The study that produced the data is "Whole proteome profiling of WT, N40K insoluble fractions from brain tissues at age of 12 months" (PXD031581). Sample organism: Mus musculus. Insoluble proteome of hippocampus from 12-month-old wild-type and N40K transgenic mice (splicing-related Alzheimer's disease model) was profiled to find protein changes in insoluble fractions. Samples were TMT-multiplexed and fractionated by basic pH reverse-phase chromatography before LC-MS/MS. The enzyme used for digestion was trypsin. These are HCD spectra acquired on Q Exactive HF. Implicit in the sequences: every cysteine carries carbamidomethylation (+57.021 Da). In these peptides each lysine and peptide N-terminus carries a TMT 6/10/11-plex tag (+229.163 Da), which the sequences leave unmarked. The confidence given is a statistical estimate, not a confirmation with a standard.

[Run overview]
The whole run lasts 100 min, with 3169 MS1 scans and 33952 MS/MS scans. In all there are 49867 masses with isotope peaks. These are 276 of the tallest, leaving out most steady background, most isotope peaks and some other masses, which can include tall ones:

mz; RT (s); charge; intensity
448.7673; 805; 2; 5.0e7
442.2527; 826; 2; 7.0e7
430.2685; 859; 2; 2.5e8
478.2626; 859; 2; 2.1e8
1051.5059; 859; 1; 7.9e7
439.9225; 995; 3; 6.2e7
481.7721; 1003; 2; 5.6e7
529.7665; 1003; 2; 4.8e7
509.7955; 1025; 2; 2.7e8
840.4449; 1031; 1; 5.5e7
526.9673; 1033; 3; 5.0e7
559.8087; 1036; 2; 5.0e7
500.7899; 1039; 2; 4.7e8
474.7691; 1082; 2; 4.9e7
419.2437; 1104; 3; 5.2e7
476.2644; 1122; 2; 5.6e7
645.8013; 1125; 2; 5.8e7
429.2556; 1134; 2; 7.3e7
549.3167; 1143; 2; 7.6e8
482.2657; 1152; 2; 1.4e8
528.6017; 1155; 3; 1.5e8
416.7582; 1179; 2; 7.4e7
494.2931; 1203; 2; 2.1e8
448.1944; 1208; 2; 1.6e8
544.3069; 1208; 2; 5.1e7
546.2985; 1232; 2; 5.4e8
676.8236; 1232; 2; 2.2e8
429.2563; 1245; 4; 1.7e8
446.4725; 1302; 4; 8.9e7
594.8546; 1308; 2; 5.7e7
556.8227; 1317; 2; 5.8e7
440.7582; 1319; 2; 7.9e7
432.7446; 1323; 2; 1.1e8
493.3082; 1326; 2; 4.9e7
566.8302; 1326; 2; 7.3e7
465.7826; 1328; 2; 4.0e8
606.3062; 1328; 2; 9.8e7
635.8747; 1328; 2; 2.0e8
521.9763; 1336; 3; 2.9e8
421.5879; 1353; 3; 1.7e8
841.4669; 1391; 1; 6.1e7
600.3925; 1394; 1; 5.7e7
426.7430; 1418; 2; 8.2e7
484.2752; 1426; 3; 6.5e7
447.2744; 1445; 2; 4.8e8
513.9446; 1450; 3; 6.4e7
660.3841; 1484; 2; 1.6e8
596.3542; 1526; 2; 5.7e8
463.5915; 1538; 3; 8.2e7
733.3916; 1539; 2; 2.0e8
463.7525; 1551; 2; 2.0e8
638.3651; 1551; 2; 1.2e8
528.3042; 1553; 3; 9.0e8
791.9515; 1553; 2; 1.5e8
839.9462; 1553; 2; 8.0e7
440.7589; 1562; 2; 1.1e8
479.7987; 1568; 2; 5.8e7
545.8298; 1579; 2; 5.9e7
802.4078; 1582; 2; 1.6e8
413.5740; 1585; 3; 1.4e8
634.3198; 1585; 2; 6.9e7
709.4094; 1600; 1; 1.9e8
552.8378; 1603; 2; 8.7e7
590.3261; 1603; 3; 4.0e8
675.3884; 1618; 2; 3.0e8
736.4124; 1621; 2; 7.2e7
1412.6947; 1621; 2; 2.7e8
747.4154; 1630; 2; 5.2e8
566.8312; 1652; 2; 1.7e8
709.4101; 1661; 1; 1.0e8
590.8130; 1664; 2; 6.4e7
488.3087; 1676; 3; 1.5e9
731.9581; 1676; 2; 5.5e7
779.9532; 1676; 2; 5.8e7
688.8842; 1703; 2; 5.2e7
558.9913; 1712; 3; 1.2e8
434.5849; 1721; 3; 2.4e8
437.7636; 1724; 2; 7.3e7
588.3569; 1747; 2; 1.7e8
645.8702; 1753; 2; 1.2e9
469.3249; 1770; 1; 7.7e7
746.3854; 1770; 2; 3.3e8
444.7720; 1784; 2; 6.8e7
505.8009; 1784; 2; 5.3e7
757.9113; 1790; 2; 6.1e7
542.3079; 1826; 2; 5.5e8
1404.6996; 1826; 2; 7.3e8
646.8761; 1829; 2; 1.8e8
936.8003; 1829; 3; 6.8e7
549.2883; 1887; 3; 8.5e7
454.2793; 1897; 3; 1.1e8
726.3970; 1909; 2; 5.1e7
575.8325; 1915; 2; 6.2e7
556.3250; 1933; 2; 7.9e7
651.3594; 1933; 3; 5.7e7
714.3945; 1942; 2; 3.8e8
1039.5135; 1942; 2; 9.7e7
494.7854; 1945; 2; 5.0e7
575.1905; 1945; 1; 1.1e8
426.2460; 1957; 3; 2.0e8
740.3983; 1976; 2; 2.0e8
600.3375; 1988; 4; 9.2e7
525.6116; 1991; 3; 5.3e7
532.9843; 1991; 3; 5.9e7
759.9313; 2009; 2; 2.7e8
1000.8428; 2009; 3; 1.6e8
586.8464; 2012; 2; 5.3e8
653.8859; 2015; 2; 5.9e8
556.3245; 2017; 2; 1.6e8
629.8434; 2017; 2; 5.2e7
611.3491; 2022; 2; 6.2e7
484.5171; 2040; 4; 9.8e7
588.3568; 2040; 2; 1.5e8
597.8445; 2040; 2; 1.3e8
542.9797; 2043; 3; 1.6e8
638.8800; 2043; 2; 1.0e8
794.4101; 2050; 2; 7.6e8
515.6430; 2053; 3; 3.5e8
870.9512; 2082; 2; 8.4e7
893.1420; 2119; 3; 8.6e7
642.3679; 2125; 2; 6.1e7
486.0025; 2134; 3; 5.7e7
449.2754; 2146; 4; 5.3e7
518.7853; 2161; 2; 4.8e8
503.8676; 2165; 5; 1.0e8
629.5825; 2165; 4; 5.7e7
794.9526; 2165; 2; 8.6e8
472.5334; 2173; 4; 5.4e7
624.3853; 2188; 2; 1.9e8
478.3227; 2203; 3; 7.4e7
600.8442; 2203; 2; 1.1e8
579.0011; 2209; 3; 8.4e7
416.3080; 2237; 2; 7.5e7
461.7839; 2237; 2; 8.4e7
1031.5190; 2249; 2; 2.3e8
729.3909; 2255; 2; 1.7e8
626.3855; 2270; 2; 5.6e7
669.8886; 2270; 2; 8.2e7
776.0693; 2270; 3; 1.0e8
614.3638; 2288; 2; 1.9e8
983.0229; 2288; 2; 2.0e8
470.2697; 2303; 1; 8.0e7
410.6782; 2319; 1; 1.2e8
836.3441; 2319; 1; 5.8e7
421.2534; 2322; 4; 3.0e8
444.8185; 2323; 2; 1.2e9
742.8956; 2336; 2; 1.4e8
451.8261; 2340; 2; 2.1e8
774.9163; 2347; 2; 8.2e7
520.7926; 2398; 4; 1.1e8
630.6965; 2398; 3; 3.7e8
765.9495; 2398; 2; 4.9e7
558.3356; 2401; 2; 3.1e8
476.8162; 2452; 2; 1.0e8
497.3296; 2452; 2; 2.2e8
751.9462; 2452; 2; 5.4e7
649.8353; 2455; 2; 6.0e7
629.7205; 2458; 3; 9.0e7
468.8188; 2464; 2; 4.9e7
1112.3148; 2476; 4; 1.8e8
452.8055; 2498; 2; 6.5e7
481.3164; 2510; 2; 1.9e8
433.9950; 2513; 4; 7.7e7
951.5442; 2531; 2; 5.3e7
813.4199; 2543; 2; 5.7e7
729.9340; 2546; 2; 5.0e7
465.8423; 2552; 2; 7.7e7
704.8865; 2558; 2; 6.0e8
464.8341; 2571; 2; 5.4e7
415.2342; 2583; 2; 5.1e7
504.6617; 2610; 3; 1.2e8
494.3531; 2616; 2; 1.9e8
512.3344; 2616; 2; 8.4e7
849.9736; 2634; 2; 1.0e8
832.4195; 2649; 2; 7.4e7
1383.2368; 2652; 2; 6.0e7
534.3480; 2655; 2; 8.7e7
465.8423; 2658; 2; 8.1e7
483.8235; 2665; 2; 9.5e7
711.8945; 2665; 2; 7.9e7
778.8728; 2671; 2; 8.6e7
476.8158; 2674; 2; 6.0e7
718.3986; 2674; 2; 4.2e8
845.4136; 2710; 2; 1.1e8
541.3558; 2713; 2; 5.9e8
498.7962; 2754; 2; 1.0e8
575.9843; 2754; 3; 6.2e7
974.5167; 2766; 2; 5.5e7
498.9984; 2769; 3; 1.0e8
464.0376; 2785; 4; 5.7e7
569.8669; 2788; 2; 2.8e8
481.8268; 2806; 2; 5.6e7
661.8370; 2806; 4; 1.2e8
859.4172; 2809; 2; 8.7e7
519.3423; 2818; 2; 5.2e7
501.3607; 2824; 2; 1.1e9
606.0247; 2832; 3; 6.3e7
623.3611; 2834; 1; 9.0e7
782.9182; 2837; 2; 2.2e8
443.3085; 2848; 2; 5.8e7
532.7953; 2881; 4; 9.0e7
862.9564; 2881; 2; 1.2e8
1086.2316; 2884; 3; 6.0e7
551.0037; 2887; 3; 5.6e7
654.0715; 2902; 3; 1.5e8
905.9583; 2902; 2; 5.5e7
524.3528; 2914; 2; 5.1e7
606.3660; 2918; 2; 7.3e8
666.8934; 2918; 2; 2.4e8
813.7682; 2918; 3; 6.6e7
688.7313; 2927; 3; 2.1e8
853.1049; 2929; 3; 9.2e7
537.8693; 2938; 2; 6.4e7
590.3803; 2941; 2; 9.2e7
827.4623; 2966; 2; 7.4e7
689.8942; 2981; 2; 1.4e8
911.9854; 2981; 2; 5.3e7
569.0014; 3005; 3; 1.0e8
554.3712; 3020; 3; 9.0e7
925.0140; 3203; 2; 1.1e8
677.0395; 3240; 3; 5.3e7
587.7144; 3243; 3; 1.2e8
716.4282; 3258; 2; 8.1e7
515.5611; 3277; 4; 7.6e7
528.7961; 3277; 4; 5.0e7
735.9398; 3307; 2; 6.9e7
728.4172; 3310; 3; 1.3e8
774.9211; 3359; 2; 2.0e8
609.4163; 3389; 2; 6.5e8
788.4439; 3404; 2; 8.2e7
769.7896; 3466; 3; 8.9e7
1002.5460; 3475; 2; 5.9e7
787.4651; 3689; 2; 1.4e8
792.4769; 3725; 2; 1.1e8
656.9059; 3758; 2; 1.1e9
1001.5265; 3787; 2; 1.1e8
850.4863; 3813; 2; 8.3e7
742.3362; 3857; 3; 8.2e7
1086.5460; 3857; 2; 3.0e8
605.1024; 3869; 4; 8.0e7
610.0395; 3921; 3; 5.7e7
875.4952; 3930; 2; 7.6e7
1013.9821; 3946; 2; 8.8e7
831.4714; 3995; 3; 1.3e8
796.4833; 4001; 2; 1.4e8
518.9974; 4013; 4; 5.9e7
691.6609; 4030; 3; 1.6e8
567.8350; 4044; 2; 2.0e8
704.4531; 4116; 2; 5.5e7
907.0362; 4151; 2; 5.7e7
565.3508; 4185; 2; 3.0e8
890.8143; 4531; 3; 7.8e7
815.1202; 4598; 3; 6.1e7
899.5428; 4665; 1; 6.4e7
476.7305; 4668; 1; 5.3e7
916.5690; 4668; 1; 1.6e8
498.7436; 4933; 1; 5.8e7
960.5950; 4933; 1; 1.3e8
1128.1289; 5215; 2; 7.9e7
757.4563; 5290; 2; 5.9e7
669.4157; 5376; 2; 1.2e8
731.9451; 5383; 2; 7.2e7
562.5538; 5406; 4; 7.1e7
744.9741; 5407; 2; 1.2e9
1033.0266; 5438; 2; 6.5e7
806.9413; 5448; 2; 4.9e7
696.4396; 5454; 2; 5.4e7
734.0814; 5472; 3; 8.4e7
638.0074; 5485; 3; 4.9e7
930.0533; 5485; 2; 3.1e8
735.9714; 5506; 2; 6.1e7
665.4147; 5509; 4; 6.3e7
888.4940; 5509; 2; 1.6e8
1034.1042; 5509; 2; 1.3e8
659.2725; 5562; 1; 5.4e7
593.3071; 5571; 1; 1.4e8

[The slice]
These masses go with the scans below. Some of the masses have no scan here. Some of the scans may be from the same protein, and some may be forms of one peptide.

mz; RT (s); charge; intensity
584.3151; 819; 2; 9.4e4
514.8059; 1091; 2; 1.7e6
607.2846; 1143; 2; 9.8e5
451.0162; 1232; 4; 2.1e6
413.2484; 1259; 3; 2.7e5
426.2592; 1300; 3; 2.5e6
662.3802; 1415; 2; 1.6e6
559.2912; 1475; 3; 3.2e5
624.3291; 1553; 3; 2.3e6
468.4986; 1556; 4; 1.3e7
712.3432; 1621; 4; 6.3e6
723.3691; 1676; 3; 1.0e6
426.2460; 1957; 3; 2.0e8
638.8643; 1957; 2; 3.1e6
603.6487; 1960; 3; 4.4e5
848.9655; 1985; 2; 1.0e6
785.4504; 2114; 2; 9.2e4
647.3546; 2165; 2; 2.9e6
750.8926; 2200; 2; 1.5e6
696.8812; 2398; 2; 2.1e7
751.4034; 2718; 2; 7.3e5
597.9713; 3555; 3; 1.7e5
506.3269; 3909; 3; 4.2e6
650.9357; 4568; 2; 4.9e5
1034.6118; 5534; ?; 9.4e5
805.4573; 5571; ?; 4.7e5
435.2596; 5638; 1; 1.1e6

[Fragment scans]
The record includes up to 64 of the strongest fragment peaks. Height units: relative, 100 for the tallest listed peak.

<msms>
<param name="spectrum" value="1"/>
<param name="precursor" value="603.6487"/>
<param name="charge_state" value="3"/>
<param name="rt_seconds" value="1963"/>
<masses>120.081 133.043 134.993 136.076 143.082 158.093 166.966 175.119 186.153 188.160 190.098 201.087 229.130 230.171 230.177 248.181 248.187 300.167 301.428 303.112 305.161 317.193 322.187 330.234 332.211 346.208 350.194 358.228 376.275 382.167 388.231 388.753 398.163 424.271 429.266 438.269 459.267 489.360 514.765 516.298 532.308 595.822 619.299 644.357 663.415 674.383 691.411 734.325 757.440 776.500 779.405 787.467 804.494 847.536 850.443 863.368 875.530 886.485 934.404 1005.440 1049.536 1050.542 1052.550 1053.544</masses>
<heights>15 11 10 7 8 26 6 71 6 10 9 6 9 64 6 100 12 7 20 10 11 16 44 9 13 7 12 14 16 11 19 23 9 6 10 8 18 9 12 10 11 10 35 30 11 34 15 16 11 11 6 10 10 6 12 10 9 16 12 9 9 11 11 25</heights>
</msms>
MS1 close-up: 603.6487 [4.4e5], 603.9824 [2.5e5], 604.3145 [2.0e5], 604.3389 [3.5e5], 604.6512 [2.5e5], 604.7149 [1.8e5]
Best candidate: RYAALAAEDCAAAAR
Confidence in the match: firm
Protein: F-box/LRR-repeat protein 17 (Fbxl17, Q9QZN1)
Matched peaks: 133.043 imm C(cam) | 136.076 imm Y | 158.093 y1-NH3+ | 175.119 y1+ | 229.130 y2-NH3+ | 230.171 tag ion | 300.167 y3-NH3+ | 303.112 internal CAA | 317.193 y3+ | 346.208 b4++ | 388.231 y4+ | 429.266 b6-H2O++ | 438.269 b6++ | 459.267 y5+ | 532.308 b2-NH3+ | 595.822 b9++ | 619.299 y6+ | 663.415 a4+ | 674.383 b4-NH3+ | 691.411 b4+ | 734.325 y7+ | 776.500 a5+ | 787.467 b5-NH3+ | 804.494 b5+ | 847.536 a6+ | 863.368 y8+ | 875.530 b6+ | 934.404 y9+ | 1005.440 y10+
Another precursor seems to contribute: QASQLEFR (2+, m/z 604.34): 322.187 y2+ | 516.298 b3+ | 644.357 b4+ | 757.440 b5+ | 779.405 y6+ | 850.443 y7+ | 886.485 b6+

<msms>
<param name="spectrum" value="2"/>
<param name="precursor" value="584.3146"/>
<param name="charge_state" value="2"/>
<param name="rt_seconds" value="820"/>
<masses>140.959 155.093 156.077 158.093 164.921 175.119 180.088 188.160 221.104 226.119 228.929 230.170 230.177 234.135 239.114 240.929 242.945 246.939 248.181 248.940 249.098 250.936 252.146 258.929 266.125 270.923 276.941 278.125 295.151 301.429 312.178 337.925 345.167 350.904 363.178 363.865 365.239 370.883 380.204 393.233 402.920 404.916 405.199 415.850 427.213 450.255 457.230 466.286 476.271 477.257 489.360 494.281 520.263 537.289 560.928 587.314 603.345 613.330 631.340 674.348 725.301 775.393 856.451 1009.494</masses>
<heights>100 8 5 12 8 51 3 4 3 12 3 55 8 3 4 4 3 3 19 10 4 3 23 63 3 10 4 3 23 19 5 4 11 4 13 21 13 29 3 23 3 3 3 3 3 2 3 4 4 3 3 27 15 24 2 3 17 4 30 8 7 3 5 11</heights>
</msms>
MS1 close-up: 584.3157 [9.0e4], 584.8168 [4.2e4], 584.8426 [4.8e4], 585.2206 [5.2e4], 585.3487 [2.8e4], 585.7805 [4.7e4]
Best candidate: YTHPQHR
Confidence in the match: firm
Protein: Rho guanine nucleotide exchange factor 4 (Arhgef4, Q7TNR9)
Matched peaks: 158.093 y1-NH3+ | 175.119 y1+ | 230.170 tag ion | 295.151 y2-NH3+ | 312.178 y2+ | 363.178 internal HPQ | 365.239 a1+ | 393.233 b1+ | 466.286 a2+ | 476.271 b2-H2O+ | 494.281 b2+ | 520.263 y4-NH3+ | 537.289 y4+ | 603.345 a3+ | 613.330 b3-H2O+ | 631.340 b3+ | 674.348 y5+ | 775.393 y6+ | 856.451 b5+

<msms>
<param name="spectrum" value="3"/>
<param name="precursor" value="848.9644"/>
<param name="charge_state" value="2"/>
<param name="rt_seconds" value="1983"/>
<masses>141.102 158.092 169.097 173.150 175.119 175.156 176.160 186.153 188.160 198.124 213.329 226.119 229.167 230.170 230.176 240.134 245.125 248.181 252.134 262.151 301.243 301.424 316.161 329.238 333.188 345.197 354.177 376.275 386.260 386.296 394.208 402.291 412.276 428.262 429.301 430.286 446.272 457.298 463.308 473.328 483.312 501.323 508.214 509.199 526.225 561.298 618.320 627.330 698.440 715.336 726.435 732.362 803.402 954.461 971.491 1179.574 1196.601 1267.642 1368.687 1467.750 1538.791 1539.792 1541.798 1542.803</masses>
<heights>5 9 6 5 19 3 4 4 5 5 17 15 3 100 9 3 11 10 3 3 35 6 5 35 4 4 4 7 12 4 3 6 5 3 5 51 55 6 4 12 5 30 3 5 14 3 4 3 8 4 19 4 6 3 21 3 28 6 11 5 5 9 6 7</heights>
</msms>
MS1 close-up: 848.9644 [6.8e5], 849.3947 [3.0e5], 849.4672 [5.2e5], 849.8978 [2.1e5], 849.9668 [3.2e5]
Best candidate: VTAPQPAANGDLASR
Confidence in the match: firm
Protein: Calcium-transporting ATPase type 2C member 1 (Atp2c1, Q80XR2)
Matched peaks: 141.102 internal AP-CO | 158.092 y1-NH3+ | 169.097 internal AP | 175.119 y1+ | 198.124 internal PQ-CO | 226.119 internal PQ | 230.170 tag ion | 240.134 internal PAA | 245.125 y2-NH3+ | 262.151 y2+ | 301.243 a1+ | 316.161 y3-NH3+ | 329.238 b1+ | 333.188 y3+ | 354.177 internal PAAN | 394.208 internal APQP | 402.291 a2+ | 412.276 b2-H2O+ | 428.262 y4-H2O+ | 430.286 b2+ | 446.272 y4+ | 473.328 a3+ | 483.312 b3-H2O+ | 501.323 b3+ | 526.225 internal PAANGD | 561.298 y5+ | 618.320 y6+ | 698.440 a5+ | 715.336 y7-NH3+ | 726.435 b5+ | 732.362 y7+ | 803.402 y8+ | 954.461 y10-NH3+ | 971.491 y10+ | 1179.574 y12-NH3+ | 1196.601 y12+ | 1267.642 y13+ | 1368.687 y14+

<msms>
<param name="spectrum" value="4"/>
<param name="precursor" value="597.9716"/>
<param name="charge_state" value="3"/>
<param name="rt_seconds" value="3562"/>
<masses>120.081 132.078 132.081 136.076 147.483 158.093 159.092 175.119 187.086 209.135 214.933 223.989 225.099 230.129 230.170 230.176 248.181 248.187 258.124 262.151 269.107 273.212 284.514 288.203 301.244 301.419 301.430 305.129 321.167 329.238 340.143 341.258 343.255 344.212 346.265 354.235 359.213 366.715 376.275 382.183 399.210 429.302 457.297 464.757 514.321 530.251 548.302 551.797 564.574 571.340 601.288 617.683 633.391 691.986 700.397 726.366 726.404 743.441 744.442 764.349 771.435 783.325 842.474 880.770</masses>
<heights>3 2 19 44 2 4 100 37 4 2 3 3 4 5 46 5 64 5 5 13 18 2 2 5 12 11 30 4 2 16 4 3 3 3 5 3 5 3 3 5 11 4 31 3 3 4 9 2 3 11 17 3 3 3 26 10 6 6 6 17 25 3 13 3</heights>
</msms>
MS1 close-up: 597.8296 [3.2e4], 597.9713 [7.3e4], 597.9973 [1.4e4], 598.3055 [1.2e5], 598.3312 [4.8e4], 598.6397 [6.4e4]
Best candidate: VQWGAAWYAMHSR
Confidence in the match: firm
Protein: Solute carrier family 7 member 14 (Slc7a14, Q8BXR1)
Matched peaks: 136.076 imm Y | 158.093 y1-NH3+ | 159.092 imm W | 175.119 y1+ | 225.099 internal HS | 230.129 internal AW-CO | 230.170 tag ion | 258.124 internal AW | 262.151 y2+ | 269.107 internal MH | 301.244 a1+ | 329.238 b1+ | 340.143 internal AMH | 382.183 y3-NH3+ | 399.210 y3+ | 429.302 a2+ | 457.297 b2+ | 530.251 y4+ | 601.288 y5+ | 700.397 b4+ | 743.441 a5+ | 764.349 y6+ | 771.435 b5+ | 842.474 b6+

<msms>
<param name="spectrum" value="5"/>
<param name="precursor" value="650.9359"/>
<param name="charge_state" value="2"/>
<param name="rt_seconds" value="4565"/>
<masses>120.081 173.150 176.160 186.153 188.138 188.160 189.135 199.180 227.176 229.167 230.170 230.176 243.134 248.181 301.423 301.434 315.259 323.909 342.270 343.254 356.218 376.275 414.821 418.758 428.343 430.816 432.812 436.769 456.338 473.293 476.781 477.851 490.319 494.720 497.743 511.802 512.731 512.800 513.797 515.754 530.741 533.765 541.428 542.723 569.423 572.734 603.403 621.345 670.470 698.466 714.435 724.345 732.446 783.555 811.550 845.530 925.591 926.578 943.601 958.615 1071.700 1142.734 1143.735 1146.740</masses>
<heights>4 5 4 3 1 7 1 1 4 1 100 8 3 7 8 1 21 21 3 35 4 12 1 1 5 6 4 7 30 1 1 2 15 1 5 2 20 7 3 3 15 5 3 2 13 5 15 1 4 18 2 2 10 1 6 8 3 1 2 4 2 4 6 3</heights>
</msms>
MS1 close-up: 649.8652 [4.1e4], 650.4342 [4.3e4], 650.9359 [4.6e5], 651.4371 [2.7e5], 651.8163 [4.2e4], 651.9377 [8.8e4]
Best candidate: LLLELNK
Confidence in the match: fair
Runners-up: IILELNK (speculative); LLLEINK (speculative)
These differ only by I and L, which have the same mass.
Protein: Phosphatidylinositol 3,4,5-trisphosphate-dependent Rac exchanger 2 protein (Prex2, Q3LAC4) (or a close relative)
Matched peaks for the first candidate: 230.170 tag ion | 315.259 a1+ | 343.254 b1+ | 356.218 internal LLE | 376.275 y1+ | 428.343 a2+ | 456.338 b2+ | 473.293 y2-NH3+ | 490.319 y2+ | 541.428 a3+ | 569.423 b3+ | 603.403 y3+ | 670.470 a4+ | 698.466 b4+ | 714.435 y4-H2O+ | 732.446 y4+ | 783.555 a5+ | 811.550 b5+ | 845.530 y5+ | 925.591 b6+ | 958.615 y6+

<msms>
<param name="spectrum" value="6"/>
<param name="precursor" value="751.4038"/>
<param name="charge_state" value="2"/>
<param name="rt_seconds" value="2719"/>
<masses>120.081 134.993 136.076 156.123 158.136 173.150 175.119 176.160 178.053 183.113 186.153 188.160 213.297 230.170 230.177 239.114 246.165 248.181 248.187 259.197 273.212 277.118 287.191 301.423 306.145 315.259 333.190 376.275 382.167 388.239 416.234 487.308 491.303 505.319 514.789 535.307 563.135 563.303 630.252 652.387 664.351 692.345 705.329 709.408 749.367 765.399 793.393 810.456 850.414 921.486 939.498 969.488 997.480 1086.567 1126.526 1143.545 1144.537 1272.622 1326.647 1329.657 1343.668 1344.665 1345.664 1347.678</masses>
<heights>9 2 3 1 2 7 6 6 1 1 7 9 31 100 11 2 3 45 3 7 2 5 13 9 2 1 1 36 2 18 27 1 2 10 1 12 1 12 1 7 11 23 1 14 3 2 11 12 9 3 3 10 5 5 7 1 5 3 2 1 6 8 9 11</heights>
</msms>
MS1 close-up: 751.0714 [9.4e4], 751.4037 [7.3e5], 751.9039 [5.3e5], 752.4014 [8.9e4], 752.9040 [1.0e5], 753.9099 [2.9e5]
Best candidate: GEFETGFEK
Confidence in the match: firm
Protein: Eukaryotic peptide chain release factor GTP-binding subunit ERF3A (Gspt1, Q8R050) (or a close relative)
Matched peaks: 120.081 imm F | 230.170 tag ion | 259.197 a1+ | 277.118 internal EF | 287.191 b1+ | 306.145 internal TGF | 376.275 y1+ | 388.239 a2+ | 416.234 b2+ | 487.308 y2-H2O+ | 505.319 y2+ | 535.307 a3+ | 563.303 b3+ | 652.387 y3+ | 664.351 a4+ | 692.345 b4+ | 709.408 y4+ | 765.399 a5+ | 793.393 b5+ | 810.456 y5+ | 850.414 b6+ | 921.486 y6-H2O+ | 939.498 y6+ | 969.488 a7+ | 997.480 b7+ | 1086.567 y7+ | 1126.526 b8+

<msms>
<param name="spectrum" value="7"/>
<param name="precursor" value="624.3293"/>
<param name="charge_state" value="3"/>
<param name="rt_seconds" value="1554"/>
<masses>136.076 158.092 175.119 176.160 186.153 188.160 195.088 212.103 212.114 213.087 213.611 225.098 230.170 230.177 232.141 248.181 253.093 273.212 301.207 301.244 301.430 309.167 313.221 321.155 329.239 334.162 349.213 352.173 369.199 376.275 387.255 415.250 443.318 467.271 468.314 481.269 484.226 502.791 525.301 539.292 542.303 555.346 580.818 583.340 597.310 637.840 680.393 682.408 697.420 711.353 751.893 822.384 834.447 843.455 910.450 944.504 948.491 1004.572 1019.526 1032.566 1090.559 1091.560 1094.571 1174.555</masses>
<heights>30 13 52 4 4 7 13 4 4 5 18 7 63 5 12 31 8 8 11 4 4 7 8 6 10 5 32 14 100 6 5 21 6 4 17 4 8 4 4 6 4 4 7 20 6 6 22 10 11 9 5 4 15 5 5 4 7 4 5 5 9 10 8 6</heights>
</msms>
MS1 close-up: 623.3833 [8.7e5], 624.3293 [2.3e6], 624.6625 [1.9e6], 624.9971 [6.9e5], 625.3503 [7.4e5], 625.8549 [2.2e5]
Best candidate: VRPDYTAQNLDHGR
Confidence in the match: firm
Protein: Small ribosomal subunit protein mS34 (Mrps34, Q9JIK9)
Matched peaks: 136.076 imm Y | 158.092 y1-NH3+ | 175.119 y1+ | 195.088 internal HG | 213.087 internal PD | 225.098 internal DH-CO | 230.170 tag ion | 232.141 y2+ | 253.093 internal DH | 301.244 a1+ | 329.239 b1+ | 349.213 b4++ | 352.173 y3-NH3+ | 369.199 y3+ | 468.314 b2-NH3+ | 481.269 b6++ | 484.226 y4+ | 580.818 b8++ | 597.310 y5+ | 637.840 b9++ | 680.393 b4-NH3+ | 697.420 b4+ | 711.353 y6+ | 751.893 b11++ | 822.384 y7-NH3+ | 843.455 b5-NH3+ | 910.450 y8+ | 944.504 b6-NH3+ | 1004.572 a7+ | 1032.566 b7+ | 1174.555 y10+
Another precursor seems to contribute: ANPAVTQYR (2+, m/z 624.85): 415.250 b2+ | 583.340 b4+ | 682.408 b5+ | 834.447 y7+ | 948.491 y8+

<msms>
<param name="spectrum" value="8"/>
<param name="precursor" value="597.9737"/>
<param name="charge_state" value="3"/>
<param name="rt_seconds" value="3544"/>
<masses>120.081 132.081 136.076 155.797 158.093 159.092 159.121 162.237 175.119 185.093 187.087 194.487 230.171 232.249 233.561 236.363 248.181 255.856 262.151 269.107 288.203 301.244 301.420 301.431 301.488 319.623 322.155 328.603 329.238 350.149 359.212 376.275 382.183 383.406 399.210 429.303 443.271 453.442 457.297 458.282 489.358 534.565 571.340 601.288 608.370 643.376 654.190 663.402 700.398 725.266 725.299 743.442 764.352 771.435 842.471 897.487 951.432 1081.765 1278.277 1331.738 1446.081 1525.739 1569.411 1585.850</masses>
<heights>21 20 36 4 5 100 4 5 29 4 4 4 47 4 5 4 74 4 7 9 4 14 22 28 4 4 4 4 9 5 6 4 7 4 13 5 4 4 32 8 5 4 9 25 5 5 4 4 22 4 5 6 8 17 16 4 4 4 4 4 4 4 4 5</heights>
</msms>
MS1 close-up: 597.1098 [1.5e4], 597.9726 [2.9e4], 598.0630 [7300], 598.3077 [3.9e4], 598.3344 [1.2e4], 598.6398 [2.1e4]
The same precursor as scan 4 and at about the same time. Recurring here: scan 4's b4+, b5+, b6+, y1+, y2+, y3+, y5+ and y6+.
Best candidate: VQWGAAWYAMHSR
Confidence in the match: firm
Protein: Solute carrier family 7 member 14 (Slc7a14, Q8BXR1)
Matched peaks: 136.076 imm Y | 158.093 y1-NH3+ | 159.092 imm W | 175.119 y1+ | 230.171 tag ion | 262.151 y2+ | 269.107 internal MH | 301.244 a1+ | 322.155 internal WY-CO | 329.238 b1+ | 350.149 internal WY | 382.183 y3-NH3+ | 399.210 y3+ | 429.303 a2+ | 457.297 b2+ | 601.288 y5+ | 643.376 b3+ | 700.398 b4+ | 743.442 a5+ | 764.352 y6+ | 771.435 b5+ | 842.471 b6+

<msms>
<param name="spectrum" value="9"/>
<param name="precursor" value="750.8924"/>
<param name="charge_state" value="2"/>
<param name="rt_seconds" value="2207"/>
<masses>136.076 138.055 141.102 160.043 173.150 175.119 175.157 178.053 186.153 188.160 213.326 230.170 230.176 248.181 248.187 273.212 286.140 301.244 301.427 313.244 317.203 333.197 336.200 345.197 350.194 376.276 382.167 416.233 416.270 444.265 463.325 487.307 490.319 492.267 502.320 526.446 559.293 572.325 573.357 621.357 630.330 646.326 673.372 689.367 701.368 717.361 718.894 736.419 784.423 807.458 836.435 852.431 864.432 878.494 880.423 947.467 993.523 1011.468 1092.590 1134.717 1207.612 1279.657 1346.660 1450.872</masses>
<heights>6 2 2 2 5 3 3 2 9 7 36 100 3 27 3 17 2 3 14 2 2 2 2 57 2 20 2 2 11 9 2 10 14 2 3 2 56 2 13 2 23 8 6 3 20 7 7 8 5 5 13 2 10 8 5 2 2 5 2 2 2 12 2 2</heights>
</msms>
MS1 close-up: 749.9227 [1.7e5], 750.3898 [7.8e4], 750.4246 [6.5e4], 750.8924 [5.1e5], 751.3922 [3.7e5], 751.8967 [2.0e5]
Best candidate: DVDSAYMNK
Confidence in the match: good
Protein: Keratin, type II cytoskeletal 75 (Krt75, Q8BGZ7) (or a close relative), a common contaminant
Matched peaks: 136.076 imm Y | 230.170 tag ion | 317.203 a1+ | 345.197 b1+ | 376.276 y1+ | 416.270 a2+ | 444.265 b2+ | 490.319 y2+ | 559.293 b3+ | 621.357 y3+ | 646.326 b4+ | 689.367 a5+ | 717.361 b5+ | 784.423 y4+ | 852.431 a6+ | 880.423 b6+ | 1011.468 b7+

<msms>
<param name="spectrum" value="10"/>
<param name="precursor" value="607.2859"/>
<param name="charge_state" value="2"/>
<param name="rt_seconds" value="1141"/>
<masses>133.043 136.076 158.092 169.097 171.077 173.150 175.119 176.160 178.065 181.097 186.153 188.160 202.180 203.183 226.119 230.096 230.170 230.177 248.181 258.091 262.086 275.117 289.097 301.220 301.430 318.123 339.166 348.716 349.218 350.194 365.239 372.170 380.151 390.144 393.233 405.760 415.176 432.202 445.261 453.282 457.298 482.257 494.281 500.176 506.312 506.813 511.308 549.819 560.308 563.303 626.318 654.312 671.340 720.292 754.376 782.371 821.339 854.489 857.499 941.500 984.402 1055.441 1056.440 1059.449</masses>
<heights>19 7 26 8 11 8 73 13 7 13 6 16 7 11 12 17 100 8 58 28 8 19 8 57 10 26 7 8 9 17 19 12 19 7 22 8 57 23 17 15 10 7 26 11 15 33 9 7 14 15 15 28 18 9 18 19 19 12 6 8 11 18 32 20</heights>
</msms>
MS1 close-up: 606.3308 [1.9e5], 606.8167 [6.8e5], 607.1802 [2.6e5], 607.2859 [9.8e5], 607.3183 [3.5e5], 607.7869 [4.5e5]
Best candidate: YTCQPCR
Confidence in the match: firm
Protein: Dickkopf-related protein 3 (Dkk3, Q9QUN9)
Matched peaks: 133.043 imm C(cam) | 136.076 imm Y | 158.092 y1-NH3+ | 175.119 y1+ | 230.170 tag ion | 318.123 y2-NH3+ | 365.239 a1+ | 390.144 internal TCQ | 393.233 b1+ | 415.176 y3-NH3+ | 432.202 y3+ | 494.281 b2+ | 626.318 a3+ | 654.312 b3+ | 720.292 y5+ | 754.376 a4+ | 782.371 b4+ | 821.339 y6+

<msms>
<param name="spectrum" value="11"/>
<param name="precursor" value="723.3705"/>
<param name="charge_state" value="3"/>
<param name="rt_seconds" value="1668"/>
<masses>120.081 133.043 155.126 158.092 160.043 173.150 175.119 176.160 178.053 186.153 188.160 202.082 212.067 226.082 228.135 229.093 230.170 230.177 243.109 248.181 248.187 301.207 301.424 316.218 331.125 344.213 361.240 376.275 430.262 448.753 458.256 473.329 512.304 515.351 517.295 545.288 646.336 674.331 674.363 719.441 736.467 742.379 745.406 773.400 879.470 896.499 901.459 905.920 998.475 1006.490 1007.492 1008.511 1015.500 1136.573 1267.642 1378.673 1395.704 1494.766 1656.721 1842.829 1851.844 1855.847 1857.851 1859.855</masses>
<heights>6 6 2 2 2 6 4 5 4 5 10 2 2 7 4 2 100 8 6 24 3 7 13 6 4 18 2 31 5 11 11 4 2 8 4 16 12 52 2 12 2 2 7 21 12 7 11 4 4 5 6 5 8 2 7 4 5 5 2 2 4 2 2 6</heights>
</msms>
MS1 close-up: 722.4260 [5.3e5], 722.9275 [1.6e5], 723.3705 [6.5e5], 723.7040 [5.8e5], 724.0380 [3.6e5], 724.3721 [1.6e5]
Best candidate: NNSEVQNQECGFRK
Confidence in the match: firm
Protein: Jouberin (Ahi1, Q8K3E5)
Matched peaks: 120.081 imm F | 133.043 imm C(cam) | 202.082 internal NS | 228.135 internal VQ | 230.170 tag ion | 243.109 internal QN | 316.218 a1+ | 331.125 internal NSE | 344.213 b1+ | 376.275 y1+ | 430.262 a2+ | 448.753 y5++ | 458.256 b2+ | 515.351 y2-NH3+ | 517.295 a3+ | 545.288 b3+ | 646.336 a4+ | 674.331 b4+ | 719.441 y4-NH3+ | 736.467 y4+ | 745.406 a5+ | 773.400 b5+ | 879.470 y5-NH3+ | 896.499 y5+ | 901.459 b6+ | 998.475 b7-NH3+ | 1008.511 y6-NH3+ | 1015.500 b7+ | 1136.573 y7-NH3+ | 1267.642 y8+ | 1378.673 y9-NH3+ | 1395.704 y9+ | 1494.766 y10+

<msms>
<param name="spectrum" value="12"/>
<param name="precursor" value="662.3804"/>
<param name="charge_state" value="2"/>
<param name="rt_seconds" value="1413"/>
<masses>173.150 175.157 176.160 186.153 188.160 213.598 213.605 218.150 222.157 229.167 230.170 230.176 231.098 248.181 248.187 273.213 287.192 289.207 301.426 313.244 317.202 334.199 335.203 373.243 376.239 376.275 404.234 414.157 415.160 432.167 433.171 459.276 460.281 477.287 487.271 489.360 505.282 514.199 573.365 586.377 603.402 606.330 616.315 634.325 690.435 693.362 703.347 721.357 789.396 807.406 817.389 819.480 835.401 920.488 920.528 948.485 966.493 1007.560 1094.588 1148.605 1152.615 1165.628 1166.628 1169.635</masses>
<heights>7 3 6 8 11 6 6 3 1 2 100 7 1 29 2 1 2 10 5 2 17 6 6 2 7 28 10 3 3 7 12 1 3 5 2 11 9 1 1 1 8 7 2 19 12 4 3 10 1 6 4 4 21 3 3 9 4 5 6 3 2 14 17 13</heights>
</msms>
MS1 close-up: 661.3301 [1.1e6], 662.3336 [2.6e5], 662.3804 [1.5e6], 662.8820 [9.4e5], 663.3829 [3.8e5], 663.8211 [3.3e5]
Best candidate: SSTESNLK
Confidence in the match: firm
Protein: SAM and SH3 domain-containing protein 1 (Sash1, P59808)
Matched peaks: 230.170 tag ion | 289.207 a1+ | 317.202 b1+ | 376.239 a2+ | 376.275 y1+ | 404.234 b2+ | 477.287 a3+ | 487.271 b3-H2O+ | 489.360 y2+ | 505.282 b3+ | 586.377 y3-NH3+ | 603.402 y3+ | 606.330 a4+ | 616.315 b4-H2O+ | 634.325 b4+ | 690.435 y4+ | 693.362 a5+ | 703.347 b5-H2O+ | 721.357 b5+ | 807.406 a6+ | 817.389 b6-H2O+ | 819.480 y5+ | 835.401 b6+ | 920.488 a7+ | 920.528 y6+ | 948.485 b7+ | 1007.560 y7+

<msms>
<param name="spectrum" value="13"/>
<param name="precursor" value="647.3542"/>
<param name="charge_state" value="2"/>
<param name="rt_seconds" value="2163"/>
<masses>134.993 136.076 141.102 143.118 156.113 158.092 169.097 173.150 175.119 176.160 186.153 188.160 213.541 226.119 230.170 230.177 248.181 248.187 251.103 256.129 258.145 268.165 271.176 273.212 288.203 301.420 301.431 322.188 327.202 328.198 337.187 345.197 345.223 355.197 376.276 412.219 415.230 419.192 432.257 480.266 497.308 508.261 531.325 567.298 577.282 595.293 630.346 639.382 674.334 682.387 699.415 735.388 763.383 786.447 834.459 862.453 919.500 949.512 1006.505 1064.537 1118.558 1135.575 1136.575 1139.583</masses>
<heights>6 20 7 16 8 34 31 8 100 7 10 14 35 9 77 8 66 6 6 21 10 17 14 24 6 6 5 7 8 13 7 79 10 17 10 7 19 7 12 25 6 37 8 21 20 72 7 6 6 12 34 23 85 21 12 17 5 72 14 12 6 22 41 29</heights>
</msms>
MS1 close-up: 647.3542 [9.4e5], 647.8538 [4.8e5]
Best candidate: DYSPAVSGLR
Confidence in the match: firm
Protein: Microtubule-associated serine/threonine-protein kinase 1 (Mast1, Q9R1L5)
Matched peaks: 136.076 imm Y | 141.102 internal PA-CO | 158.092 y1-NH3+ | 169.097 internal PA | 175.119 y1+ | 230.170 tag ion | 251.103 internal YS | 256.129 internal SPA | 258.145 internal AVS | 268.165 internal PAV | 271.176 y2-NH3+ | 288.203 y2+ | 328.198 y3-NH3+ | 345.197 b1+ | 345.223 y3+ | 355.197 internal SPAV | 412.219 internal PAVSG | 415.230 y4-NH3+ | 419.192 internal YSPA | 432.257 y4+ | 480.266 a2+ | 508.261 b2+ | 531.325 y5+ | 567.298 a3+ | 577.282 b3-H2O+ | 595.293 b3+ | 674.334 b4-H2O+ | 682.387 y7-NH3+ | 699.415 y7+ | 735.388 a5+ | 763.383 b5+ | 786.447 y8+ | 834.459 a6+ | 862.453 b6+ | 949.512 y9+ | 1006.505 b8+

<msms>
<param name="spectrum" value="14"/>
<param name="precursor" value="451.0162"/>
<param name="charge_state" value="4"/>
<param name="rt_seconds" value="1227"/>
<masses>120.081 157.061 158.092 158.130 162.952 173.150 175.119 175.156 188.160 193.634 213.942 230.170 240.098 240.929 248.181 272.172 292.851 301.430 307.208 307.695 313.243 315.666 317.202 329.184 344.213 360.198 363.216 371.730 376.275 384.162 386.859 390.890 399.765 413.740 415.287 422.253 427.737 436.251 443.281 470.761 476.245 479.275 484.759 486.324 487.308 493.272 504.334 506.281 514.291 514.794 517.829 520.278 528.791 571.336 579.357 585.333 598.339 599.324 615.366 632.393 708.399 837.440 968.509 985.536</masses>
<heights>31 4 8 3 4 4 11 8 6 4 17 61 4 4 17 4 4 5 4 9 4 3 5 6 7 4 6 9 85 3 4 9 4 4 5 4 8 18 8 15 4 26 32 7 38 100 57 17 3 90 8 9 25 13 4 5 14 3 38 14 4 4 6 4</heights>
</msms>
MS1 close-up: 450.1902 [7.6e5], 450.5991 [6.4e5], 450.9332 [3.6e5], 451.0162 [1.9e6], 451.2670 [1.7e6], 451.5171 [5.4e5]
Best candidate: RRAEENALQQK
Confidence in the match: firm
Protein: Desmoplakin (Dsp, E9Q557)
Matched peaks: 230.170 tag ion | 307.208 b3++ | 329.184 b6+++ | 363.216 b4-NH3++ | 371.730 b4++ | 376.275 y1+ | 427.737 b5-NH3++ | 436.251 b5++ | 484.759 b6-NH3++ | 486.324 y2-H2O+ | 487.308 y2-NH3+ | 493.272 b6++ | 504.334 y2+ | 520.278 b7-NH3++ | 528.791 b7++ | 585.333 b8++ | 615.366 y3-NH3+ | 632.393 y3+ | 708.399 y10++ | 968.509 b6-NH3+ | 985.536 b6+

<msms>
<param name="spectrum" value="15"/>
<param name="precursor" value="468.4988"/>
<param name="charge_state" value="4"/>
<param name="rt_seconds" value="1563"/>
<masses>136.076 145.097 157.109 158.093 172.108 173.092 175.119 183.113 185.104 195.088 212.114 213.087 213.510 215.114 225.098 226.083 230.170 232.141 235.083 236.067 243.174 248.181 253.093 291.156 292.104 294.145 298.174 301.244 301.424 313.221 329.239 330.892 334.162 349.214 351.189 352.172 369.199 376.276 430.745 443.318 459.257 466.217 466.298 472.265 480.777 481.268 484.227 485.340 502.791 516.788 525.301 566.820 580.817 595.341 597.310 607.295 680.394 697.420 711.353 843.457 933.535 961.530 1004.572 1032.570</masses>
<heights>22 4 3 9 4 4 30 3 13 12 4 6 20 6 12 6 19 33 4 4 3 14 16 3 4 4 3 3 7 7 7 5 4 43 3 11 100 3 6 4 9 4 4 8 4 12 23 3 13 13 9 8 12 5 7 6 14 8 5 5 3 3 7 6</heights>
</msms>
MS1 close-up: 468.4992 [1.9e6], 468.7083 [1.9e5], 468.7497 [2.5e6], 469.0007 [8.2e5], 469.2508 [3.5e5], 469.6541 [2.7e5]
The same neutral mass as scan 7, in a different charge state and at about the same time. Shared peaks include that scan's b7+, b8++, y1+, y2+, y3+, y4+, y5+ and y6+.
Best candidate: VRPDYTAQNLDHGR
Confidence in the match: firm
Protein: Small ribosomal subunit protein mS34 (Mrps34, Q9JIK9)
Matched peaks: 136.076 imm Y | 145.097 internal TA-CO | 157.109 y1-H2O+ | 158.093 y1-NH3+ | 173.092 internal TA | 175.119 y1+ | 185.104 y3++ | 195.088 internal HG | 213.087 internal PD | 215.114 y2-NH3+ | 225.098 internal DH-CO | 230.170 tag ion | 232.141 y2+ | 243.174 b2++ | 253.093 internal DH | 301.244 a1+ | 329.239 b1+ | 349.214 b4++ | 351.189 y3-H2O+ | 352.172 y3-NH3+ | 369.199 y3+ | 430.745 b5++ | 466.217 y4-H2O+ | 472.265 b6-H2O++ | 481.268 b6++ | 484.227 y4+ | 485.340 b2+ | 516.788 b7++ | 580.817 b8++ | 597.310 y5+ | 680.394 b4-NH3+ | 697.420 b4+ | 711.353 y6+ | 843.457 b5-NH3+ | 933.535 a6+ | 961.530 b6+ | 1004.572 a7+ | 1032.570 b7+

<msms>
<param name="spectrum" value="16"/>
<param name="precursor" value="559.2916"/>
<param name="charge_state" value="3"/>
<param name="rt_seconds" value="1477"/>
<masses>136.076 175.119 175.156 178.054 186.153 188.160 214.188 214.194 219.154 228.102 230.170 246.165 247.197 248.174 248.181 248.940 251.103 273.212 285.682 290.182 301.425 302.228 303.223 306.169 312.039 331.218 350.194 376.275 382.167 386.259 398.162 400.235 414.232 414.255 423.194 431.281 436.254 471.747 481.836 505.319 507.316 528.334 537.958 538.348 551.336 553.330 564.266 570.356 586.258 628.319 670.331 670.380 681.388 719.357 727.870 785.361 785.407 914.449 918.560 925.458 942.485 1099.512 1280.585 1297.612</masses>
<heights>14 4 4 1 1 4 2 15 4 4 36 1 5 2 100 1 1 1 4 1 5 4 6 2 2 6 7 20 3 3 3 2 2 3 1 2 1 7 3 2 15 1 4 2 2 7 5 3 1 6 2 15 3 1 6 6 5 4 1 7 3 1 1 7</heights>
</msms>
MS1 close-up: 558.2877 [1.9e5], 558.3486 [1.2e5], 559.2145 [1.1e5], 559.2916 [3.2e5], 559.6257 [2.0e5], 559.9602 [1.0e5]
Best candidate: TM(ox)RQEDYMK
Confidence in the match: firm
Protein: Desmoplakin (Dsp, E9Q557)
Matched peaks: 136.076 imm Y | 230.170 tag ion | 303.223 a1+ | 331.218 b1+ | 376.275 y1+ | 414.255 b2-CH4SO+ | 507.316 y2+ | 537.958 parent-CH4SO+++ | 570.356 b3-CH4SO+ | 670.380 y3+ | 785.407 y4+ | 914.449 y5+ | 942.485 b6-CH4SO+

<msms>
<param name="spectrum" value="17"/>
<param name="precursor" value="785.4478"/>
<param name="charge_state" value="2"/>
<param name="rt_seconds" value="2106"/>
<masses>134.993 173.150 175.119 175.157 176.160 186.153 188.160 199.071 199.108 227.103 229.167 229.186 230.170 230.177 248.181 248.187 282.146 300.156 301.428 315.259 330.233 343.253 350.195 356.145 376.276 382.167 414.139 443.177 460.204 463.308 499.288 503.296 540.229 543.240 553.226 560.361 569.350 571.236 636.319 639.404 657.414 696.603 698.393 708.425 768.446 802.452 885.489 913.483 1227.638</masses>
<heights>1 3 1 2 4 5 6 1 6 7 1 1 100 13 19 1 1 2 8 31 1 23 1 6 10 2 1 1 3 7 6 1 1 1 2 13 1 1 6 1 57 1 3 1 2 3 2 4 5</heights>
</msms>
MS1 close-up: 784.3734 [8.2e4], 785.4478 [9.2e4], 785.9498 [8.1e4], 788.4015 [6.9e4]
Best candidate: IPEESQPPSK
Confidence in the match: firm
Protein: Rap guanine nucleotide exchange factor-like 1 (Rapgefl1, Q68EF8)
Matched peaks: 199.108 internal PE-CO | 227.103 internal PE | 230.170 tag ion | 282.146 internal PPS | 315.259 a1+ | 343.253 b1+ | 356.145 internal PEE | 376.276 y1+ | 443.177 internal PEES | 463.308 y2+ | 560.361 y3+ | 569.350 b3+ | 571.236 internal PEESQ | 639.404 y4-H2O+ | 657.414 y4+ | 698.393 b4+ | 768.446 y5-NH3+ | 885.489 a6+ | 913.483 b6+ | 1227.638 y9+

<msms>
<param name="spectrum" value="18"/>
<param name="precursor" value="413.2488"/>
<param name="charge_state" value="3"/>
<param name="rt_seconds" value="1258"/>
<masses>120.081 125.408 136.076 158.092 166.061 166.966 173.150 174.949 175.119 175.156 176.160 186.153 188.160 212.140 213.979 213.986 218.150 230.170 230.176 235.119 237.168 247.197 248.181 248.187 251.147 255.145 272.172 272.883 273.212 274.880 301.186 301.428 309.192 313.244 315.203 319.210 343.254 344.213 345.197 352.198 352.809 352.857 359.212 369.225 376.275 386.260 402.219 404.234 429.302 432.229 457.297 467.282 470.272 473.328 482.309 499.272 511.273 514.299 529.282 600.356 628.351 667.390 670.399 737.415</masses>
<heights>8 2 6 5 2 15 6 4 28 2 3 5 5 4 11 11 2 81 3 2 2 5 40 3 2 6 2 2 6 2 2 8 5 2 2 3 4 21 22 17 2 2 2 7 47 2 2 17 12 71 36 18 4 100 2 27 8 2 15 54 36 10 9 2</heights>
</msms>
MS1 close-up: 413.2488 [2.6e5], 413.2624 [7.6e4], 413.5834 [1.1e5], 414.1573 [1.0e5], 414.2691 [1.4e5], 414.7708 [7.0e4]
Best candidate: DSPVHPK
Confidence in the match: good
Protein: Jouberin (Ahi1, Q8K3E5)
Matched peaks: 230.170 tag ion | 237.168 y2++ | 345.197 b1+ | 376.275 y1+ | 404.234 a2+ | 432.229 b2+ | 473.328 y2+ | 511.273 b3-H2O+ | 529.282 b3+ | 600.356 a4+ | 628.351 b4+

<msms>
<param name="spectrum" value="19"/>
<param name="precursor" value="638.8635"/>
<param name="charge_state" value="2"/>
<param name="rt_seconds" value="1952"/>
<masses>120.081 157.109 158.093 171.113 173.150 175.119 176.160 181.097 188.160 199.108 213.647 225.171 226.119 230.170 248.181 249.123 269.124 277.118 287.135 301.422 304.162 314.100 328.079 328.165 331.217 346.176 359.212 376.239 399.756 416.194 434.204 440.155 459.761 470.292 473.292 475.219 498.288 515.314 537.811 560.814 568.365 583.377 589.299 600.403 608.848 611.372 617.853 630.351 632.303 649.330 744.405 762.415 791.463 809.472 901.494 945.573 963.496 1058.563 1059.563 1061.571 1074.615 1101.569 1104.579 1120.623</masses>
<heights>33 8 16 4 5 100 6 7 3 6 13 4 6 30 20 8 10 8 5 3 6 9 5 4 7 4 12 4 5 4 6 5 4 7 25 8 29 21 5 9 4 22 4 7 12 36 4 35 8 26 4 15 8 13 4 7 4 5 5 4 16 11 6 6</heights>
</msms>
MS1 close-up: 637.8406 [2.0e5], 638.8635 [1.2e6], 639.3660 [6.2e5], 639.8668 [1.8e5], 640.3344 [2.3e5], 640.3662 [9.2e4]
Best candidate: ERIPTFER
Confidence in the match: firm
Protein: V-type proton ATPase 116 kDa subunit a 1 (Atp6v0a1, Q9Z1G4)
Matched peaks: 120.081 imm F | 157.109 y1-H2O+ | 158.093 y1-NH3+ | 171.113 internal PT-CO | 175.119 y1+ | 181.097 internal PT-H2O | 199.108 internal PT | 230.170 tag ion | 249.123 internal TF | 277.118 internal FE | 287.135 y2-NH3+ | 304.162 y2+ | 328.165 internal PTF-H2O | 331.217 a1+ | 346.176 internal PTF | 359.212 b1+ | 434.204 y3-NH3+ | 459.761 y7++ | 475.219 internal PTFE | 498.288 b2-NH3+ | 515.314 b2+ | 600.403 a3+ | 611.372 b3-NH3+ | 630.351 parent-NH3++ | 632.303 y5-NH3+ | 649.330 y5+ | 744.405 y6-H2O+ | 762.415 y6+ | 809.472 b5-NH3+ | 901.494 y7-NH3+

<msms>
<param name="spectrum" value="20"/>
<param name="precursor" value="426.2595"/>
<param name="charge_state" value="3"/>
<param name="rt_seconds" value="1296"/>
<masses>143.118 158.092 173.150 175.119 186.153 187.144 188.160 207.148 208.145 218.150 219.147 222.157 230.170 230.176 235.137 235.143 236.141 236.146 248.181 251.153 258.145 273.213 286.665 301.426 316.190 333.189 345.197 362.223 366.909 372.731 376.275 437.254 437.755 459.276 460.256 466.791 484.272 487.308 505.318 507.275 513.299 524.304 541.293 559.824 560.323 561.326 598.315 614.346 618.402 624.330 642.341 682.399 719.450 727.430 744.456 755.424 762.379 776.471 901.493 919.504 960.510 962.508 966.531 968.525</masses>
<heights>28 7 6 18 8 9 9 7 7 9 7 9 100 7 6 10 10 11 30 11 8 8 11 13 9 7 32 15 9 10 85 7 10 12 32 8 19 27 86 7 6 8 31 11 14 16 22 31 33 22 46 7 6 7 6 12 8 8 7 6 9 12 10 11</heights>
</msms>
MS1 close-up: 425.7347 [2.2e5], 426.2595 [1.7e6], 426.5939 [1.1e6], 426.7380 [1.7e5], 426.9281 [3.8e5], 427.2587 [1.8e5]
Best candidate: DRGTLEK
Confidence in the match: firm
Protein: Rho guanine nucleotide exchange factor 12 (Arhgef12, Q8R4H2)
Matched peaks: 230.170 tag ion | 251.153 b2++ | 345.197 b1+ | 376.275 y1+ | 466.791 y6++ | 484.272 b2-NH3+ | 487.308 y2-H2O+ | 505.318 y2+ | 541.293 b3-NH3+ | 618.402 y3+ | 642.341 b4-NH3+ | 719.450 y4+ | 755.424 b5-NH3+ | 776.471 y5+ | 901.493 b6+

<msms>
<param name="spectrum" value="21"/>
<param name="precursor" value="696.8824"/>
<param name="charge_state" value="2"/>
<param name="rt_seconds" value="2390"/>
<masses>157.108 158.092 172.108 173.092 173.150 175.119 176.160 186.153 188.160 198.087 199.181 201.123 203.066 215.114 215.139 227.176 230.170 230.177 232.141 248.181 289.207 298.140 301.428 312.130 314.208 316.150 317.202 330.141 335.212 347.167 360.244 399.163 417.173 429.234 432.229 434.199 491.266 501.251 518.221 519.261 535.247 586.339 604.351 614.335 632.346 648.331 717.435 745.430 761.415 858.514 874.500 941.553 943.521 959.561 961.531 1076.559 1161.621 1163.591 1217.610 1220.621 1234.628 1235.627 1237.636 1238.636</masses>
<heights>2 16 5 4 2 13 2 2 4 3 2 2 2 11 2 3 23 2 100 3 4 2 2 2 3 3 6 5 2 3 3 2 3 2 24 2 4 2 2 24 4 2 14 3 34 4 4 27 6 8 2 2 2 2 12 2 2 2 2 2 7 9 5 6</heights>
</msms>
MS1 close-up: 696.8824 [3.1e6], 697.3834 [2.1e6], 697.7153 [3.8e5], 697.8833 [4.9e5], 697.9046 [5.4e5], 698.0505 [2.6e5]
Best candidate: SDSILLTSDGR
Confidence in the match: firm
Protein: Serine/threonine-protein kinase PAK 5 (Pak5, Q8C015)
Matched peaks: 157.108 y1-H2O+ | 158.092 y1-NH3+ | 175.119 y1+ | 199.181 internal IL-CO | 201.123 internal SI | 203.066 internal DS | 215.114 y2-NH3+ | 215.139 internal LT | 227.176 internal IL | 230.170 tag ion | 232.141 y2+ | 289.207 a1+ | 298.140 internal DSI-H2O | 314.208 internal SIL | 316.150 internal DSI | 317.202 b1+ | 330.141 y3-NH3+ | 347.167 y3+ | 417.173 y4-NH3+ | 429.234 internal DSIL | 432.229 b2+ | 434.199 y4+ | 491.266 a3+ | 501.251 b3-H2O+ | 518.221 y5-NH3+ | 519.261 b3+ | 535.247 y5+ | 604.351 a4+ | 614.335 b4-H2O+ | 632.346 b4+ | 648.331 y6+ | 717.435 a5+ | 745.430 b5+ | 761.415 y7+ | 858.514 b6+ | 874.500 y8+ | 941.553 b7-H2O+ | 943.521 y9-H2O+ | 959.561 b7+ | 961.531 y9+ | 1076.559 y10+ | 1161.621 b9+

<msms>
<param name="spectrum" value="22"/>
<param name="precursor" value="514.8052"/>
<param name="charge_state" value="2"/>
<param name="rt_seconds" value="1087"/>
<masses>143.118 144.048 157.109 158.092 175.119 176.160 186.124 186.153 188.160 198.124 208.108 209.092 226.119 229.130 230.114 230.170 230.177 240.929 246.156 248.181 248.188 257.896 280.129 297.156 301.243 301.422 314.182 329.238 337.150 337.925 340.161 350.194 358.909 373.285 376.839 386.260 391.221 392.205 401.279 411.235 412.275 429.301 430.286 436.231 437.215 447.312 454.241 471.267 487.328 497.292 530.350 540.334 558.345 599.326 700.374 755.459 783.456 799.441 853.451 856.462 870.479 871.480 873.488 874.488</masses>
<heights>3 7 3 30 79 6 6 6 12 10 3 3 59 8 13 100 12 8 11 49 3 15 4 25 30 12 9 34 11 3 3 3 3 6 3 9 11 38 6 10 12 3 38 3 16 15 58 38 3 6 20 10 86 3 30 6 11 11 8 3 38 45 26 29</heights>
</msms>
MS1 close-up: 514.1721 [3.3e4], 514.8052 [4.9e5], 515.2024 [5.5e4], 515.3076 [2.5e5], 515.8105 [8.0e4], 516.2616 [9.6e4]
Best candidate: VTQPQAR
Confidence in the match: firm
Protein: Rho guanine nucleotide exchange factor 4 (Arhgef4, Q7TNR9)
Matched peaks: 157.109 y1-H2O+ | 158.092 y1-NH3+ | 175.119 y1+ | 198.124 internal QP-CO | 226.119 internal QP | 229.130 y2-NH3+ | 230.114 internal TQ | 230.170 tag ion | 246.156 y2+ | 297.156 internal PQA | 301.243 a1+ | 329.238 b1+ | 412.275 b2-H2O+ | 430.286 b2+ | 454.241 y4-NH3+ | 471.267 y4+ | 530.350 a3+ | 540.334 b3-H2O+ | 558.345 b3+ | 599.326 y5+ | 700.374 y6+ | 755.459 a5+ | 783.456 b5+

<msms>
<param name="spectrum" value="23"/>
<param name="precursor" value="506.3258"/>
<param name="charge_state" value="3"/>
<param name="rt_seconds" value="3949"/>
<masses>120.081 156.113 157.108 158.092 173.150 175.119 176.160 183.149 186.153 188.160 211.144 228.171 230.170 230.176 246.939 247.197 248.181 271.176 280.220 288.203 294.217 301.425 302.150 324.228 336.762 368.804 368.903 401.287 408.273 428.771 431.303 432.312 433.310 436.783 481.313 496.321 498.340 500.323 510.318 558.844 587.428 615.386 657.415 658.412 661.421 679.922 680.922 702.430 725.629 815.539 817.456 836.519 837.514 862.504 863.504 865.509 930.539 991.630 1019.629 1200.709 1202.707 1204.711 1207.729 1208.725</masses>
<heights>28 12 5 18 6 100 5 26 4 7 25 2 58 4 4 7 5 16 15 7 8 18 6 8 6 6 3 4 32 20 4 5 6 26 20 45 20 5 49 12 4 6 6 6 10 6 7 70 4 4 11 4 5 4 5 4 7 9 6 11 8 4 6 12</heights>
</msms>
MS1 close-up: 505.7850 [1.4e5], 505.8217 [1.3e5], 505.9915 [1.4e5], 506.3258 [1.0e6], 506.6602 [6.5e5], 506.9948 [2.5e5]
Best candidate: KLDGFPLLR
Confidence in the match: firm
Protein: U2 small nuclear ribonucleoprotein A' (Snrpa1, P57784)
Matched peaks: 120.081 imm F | 157.108 y1-H2O+ | 158.092 y1-NH3+ | 175.119 y1+ | 183.149 internal PL-CO | 211.144 internal PL | 230.170 tag ion | 271.176 y2-NH3+ | 288.203 y2+ | 294.217 b1++ | 302.150 internal GFP | 324.228 internal PLL | 401.287 y3+ | 408.273 b3++ | 436.783 b4++ | 481.313 y4-NH3+ | 498.340 y4+ | 500.323 parent-H2O+++ | 510.318 b5++ | 558.844 b6++ | 587.428 b1+ | 615.386 b7++ | 702.430 y6+ | 815.539 b3+ | 817.456 y7+ | 930.539 y8+ | 991.630 a5+ | 1019.629 b5+

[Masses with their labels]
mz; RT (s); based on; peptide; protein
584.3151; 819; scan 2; YTHPQHR; Arhgef4
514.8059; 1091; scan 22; VTQPQAR; Arhgef4
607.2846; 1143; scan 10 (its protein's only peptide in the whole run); YTCQPCR; Dkk3 (rests on one peptide)
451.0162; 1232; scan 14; RRAEENALQQK; Dsp
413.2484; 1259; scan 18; DSPVHPK; Ahi1
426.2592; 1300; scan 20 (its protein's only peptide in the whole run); DRGTLEK; Arhgef12 (rests on one peptide)
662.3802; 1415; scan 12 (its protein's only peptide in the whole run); SSTESNLK; Sash1 (rests on one peptide)
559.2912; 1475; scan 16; TM(ox)RQEDYMK; Dsp
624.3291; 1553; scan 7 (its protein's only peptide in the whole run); VRPDYTAQNLDHGR; Mrps34 (rests on one peptide)
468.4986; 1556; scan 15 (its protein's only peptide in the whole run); VRPDYTAQNLDHGR; Mrps34 (rests on one peptide)
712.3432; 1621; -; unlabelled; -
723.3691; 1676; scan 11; NNSEVQNQECGFRK; Ahi1
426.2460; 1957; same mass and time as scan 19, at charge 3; ERIPTFER; Atp6v0a1
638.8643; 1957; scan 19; ERIPTFER; Atp6v0a1
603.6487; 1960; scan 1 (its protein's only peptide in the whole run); RYAALAAEDCAAAAR; Fbxl17 (rests on one peptide)
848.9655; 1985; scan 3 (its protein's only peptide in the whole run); VTAPQPAANGDLASR; Atp2c1 (rests on one peptide)
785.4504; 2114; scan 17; IPEESQPPSK; Rapgefl1
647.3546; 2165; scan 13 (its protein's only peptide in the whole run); DYSPAVSGLR; Mast1 (rests on one peptide)
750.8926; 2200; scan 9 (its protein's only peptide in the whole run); DVDSAYMNK; Krt75 (or a close relative), a contaminant (rests on one peptide)
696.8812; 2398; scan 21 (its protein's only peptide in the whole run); SDSILLTSDGR; Pak5 (rests on one peptide)
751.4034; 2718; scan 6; GEFETGFEK; Gspt1 (or a close relative)
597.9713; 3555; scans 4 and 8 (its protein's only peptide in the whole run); VQWGAAWYAMHSR; Slc7a14 (rests on one peptide)
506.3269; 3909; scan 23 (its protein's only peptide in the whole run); KLDGFPLLR; Snrpa1 (rests on one peptide)
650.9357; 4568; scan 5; LLLELNK (I or L uncertain); Prex2 (or a close relative)
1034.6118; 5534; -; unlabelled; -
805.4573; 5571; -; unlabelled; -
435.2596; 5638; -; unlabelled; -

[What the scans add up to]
- Scans 2 and 22: 2 peptides of Rho guanine nucleotide exchange factor 4 (Arhgef4, Q7TNR9). These scans cover residues 234-240 and 303-309 of its 484 residues.
- Scans 11 and 18: 2 peptides of Jouberin (Ahi1, Q8K3E5). These scans cover residues 180-186 and 310-323 of its 1047 residues.
- Scans 14 and 16: 2 peptides of Desmoplakin (Dsp, E9Q557). These scans cover residues 582-590 and 1280-1290 of its 2883 residues.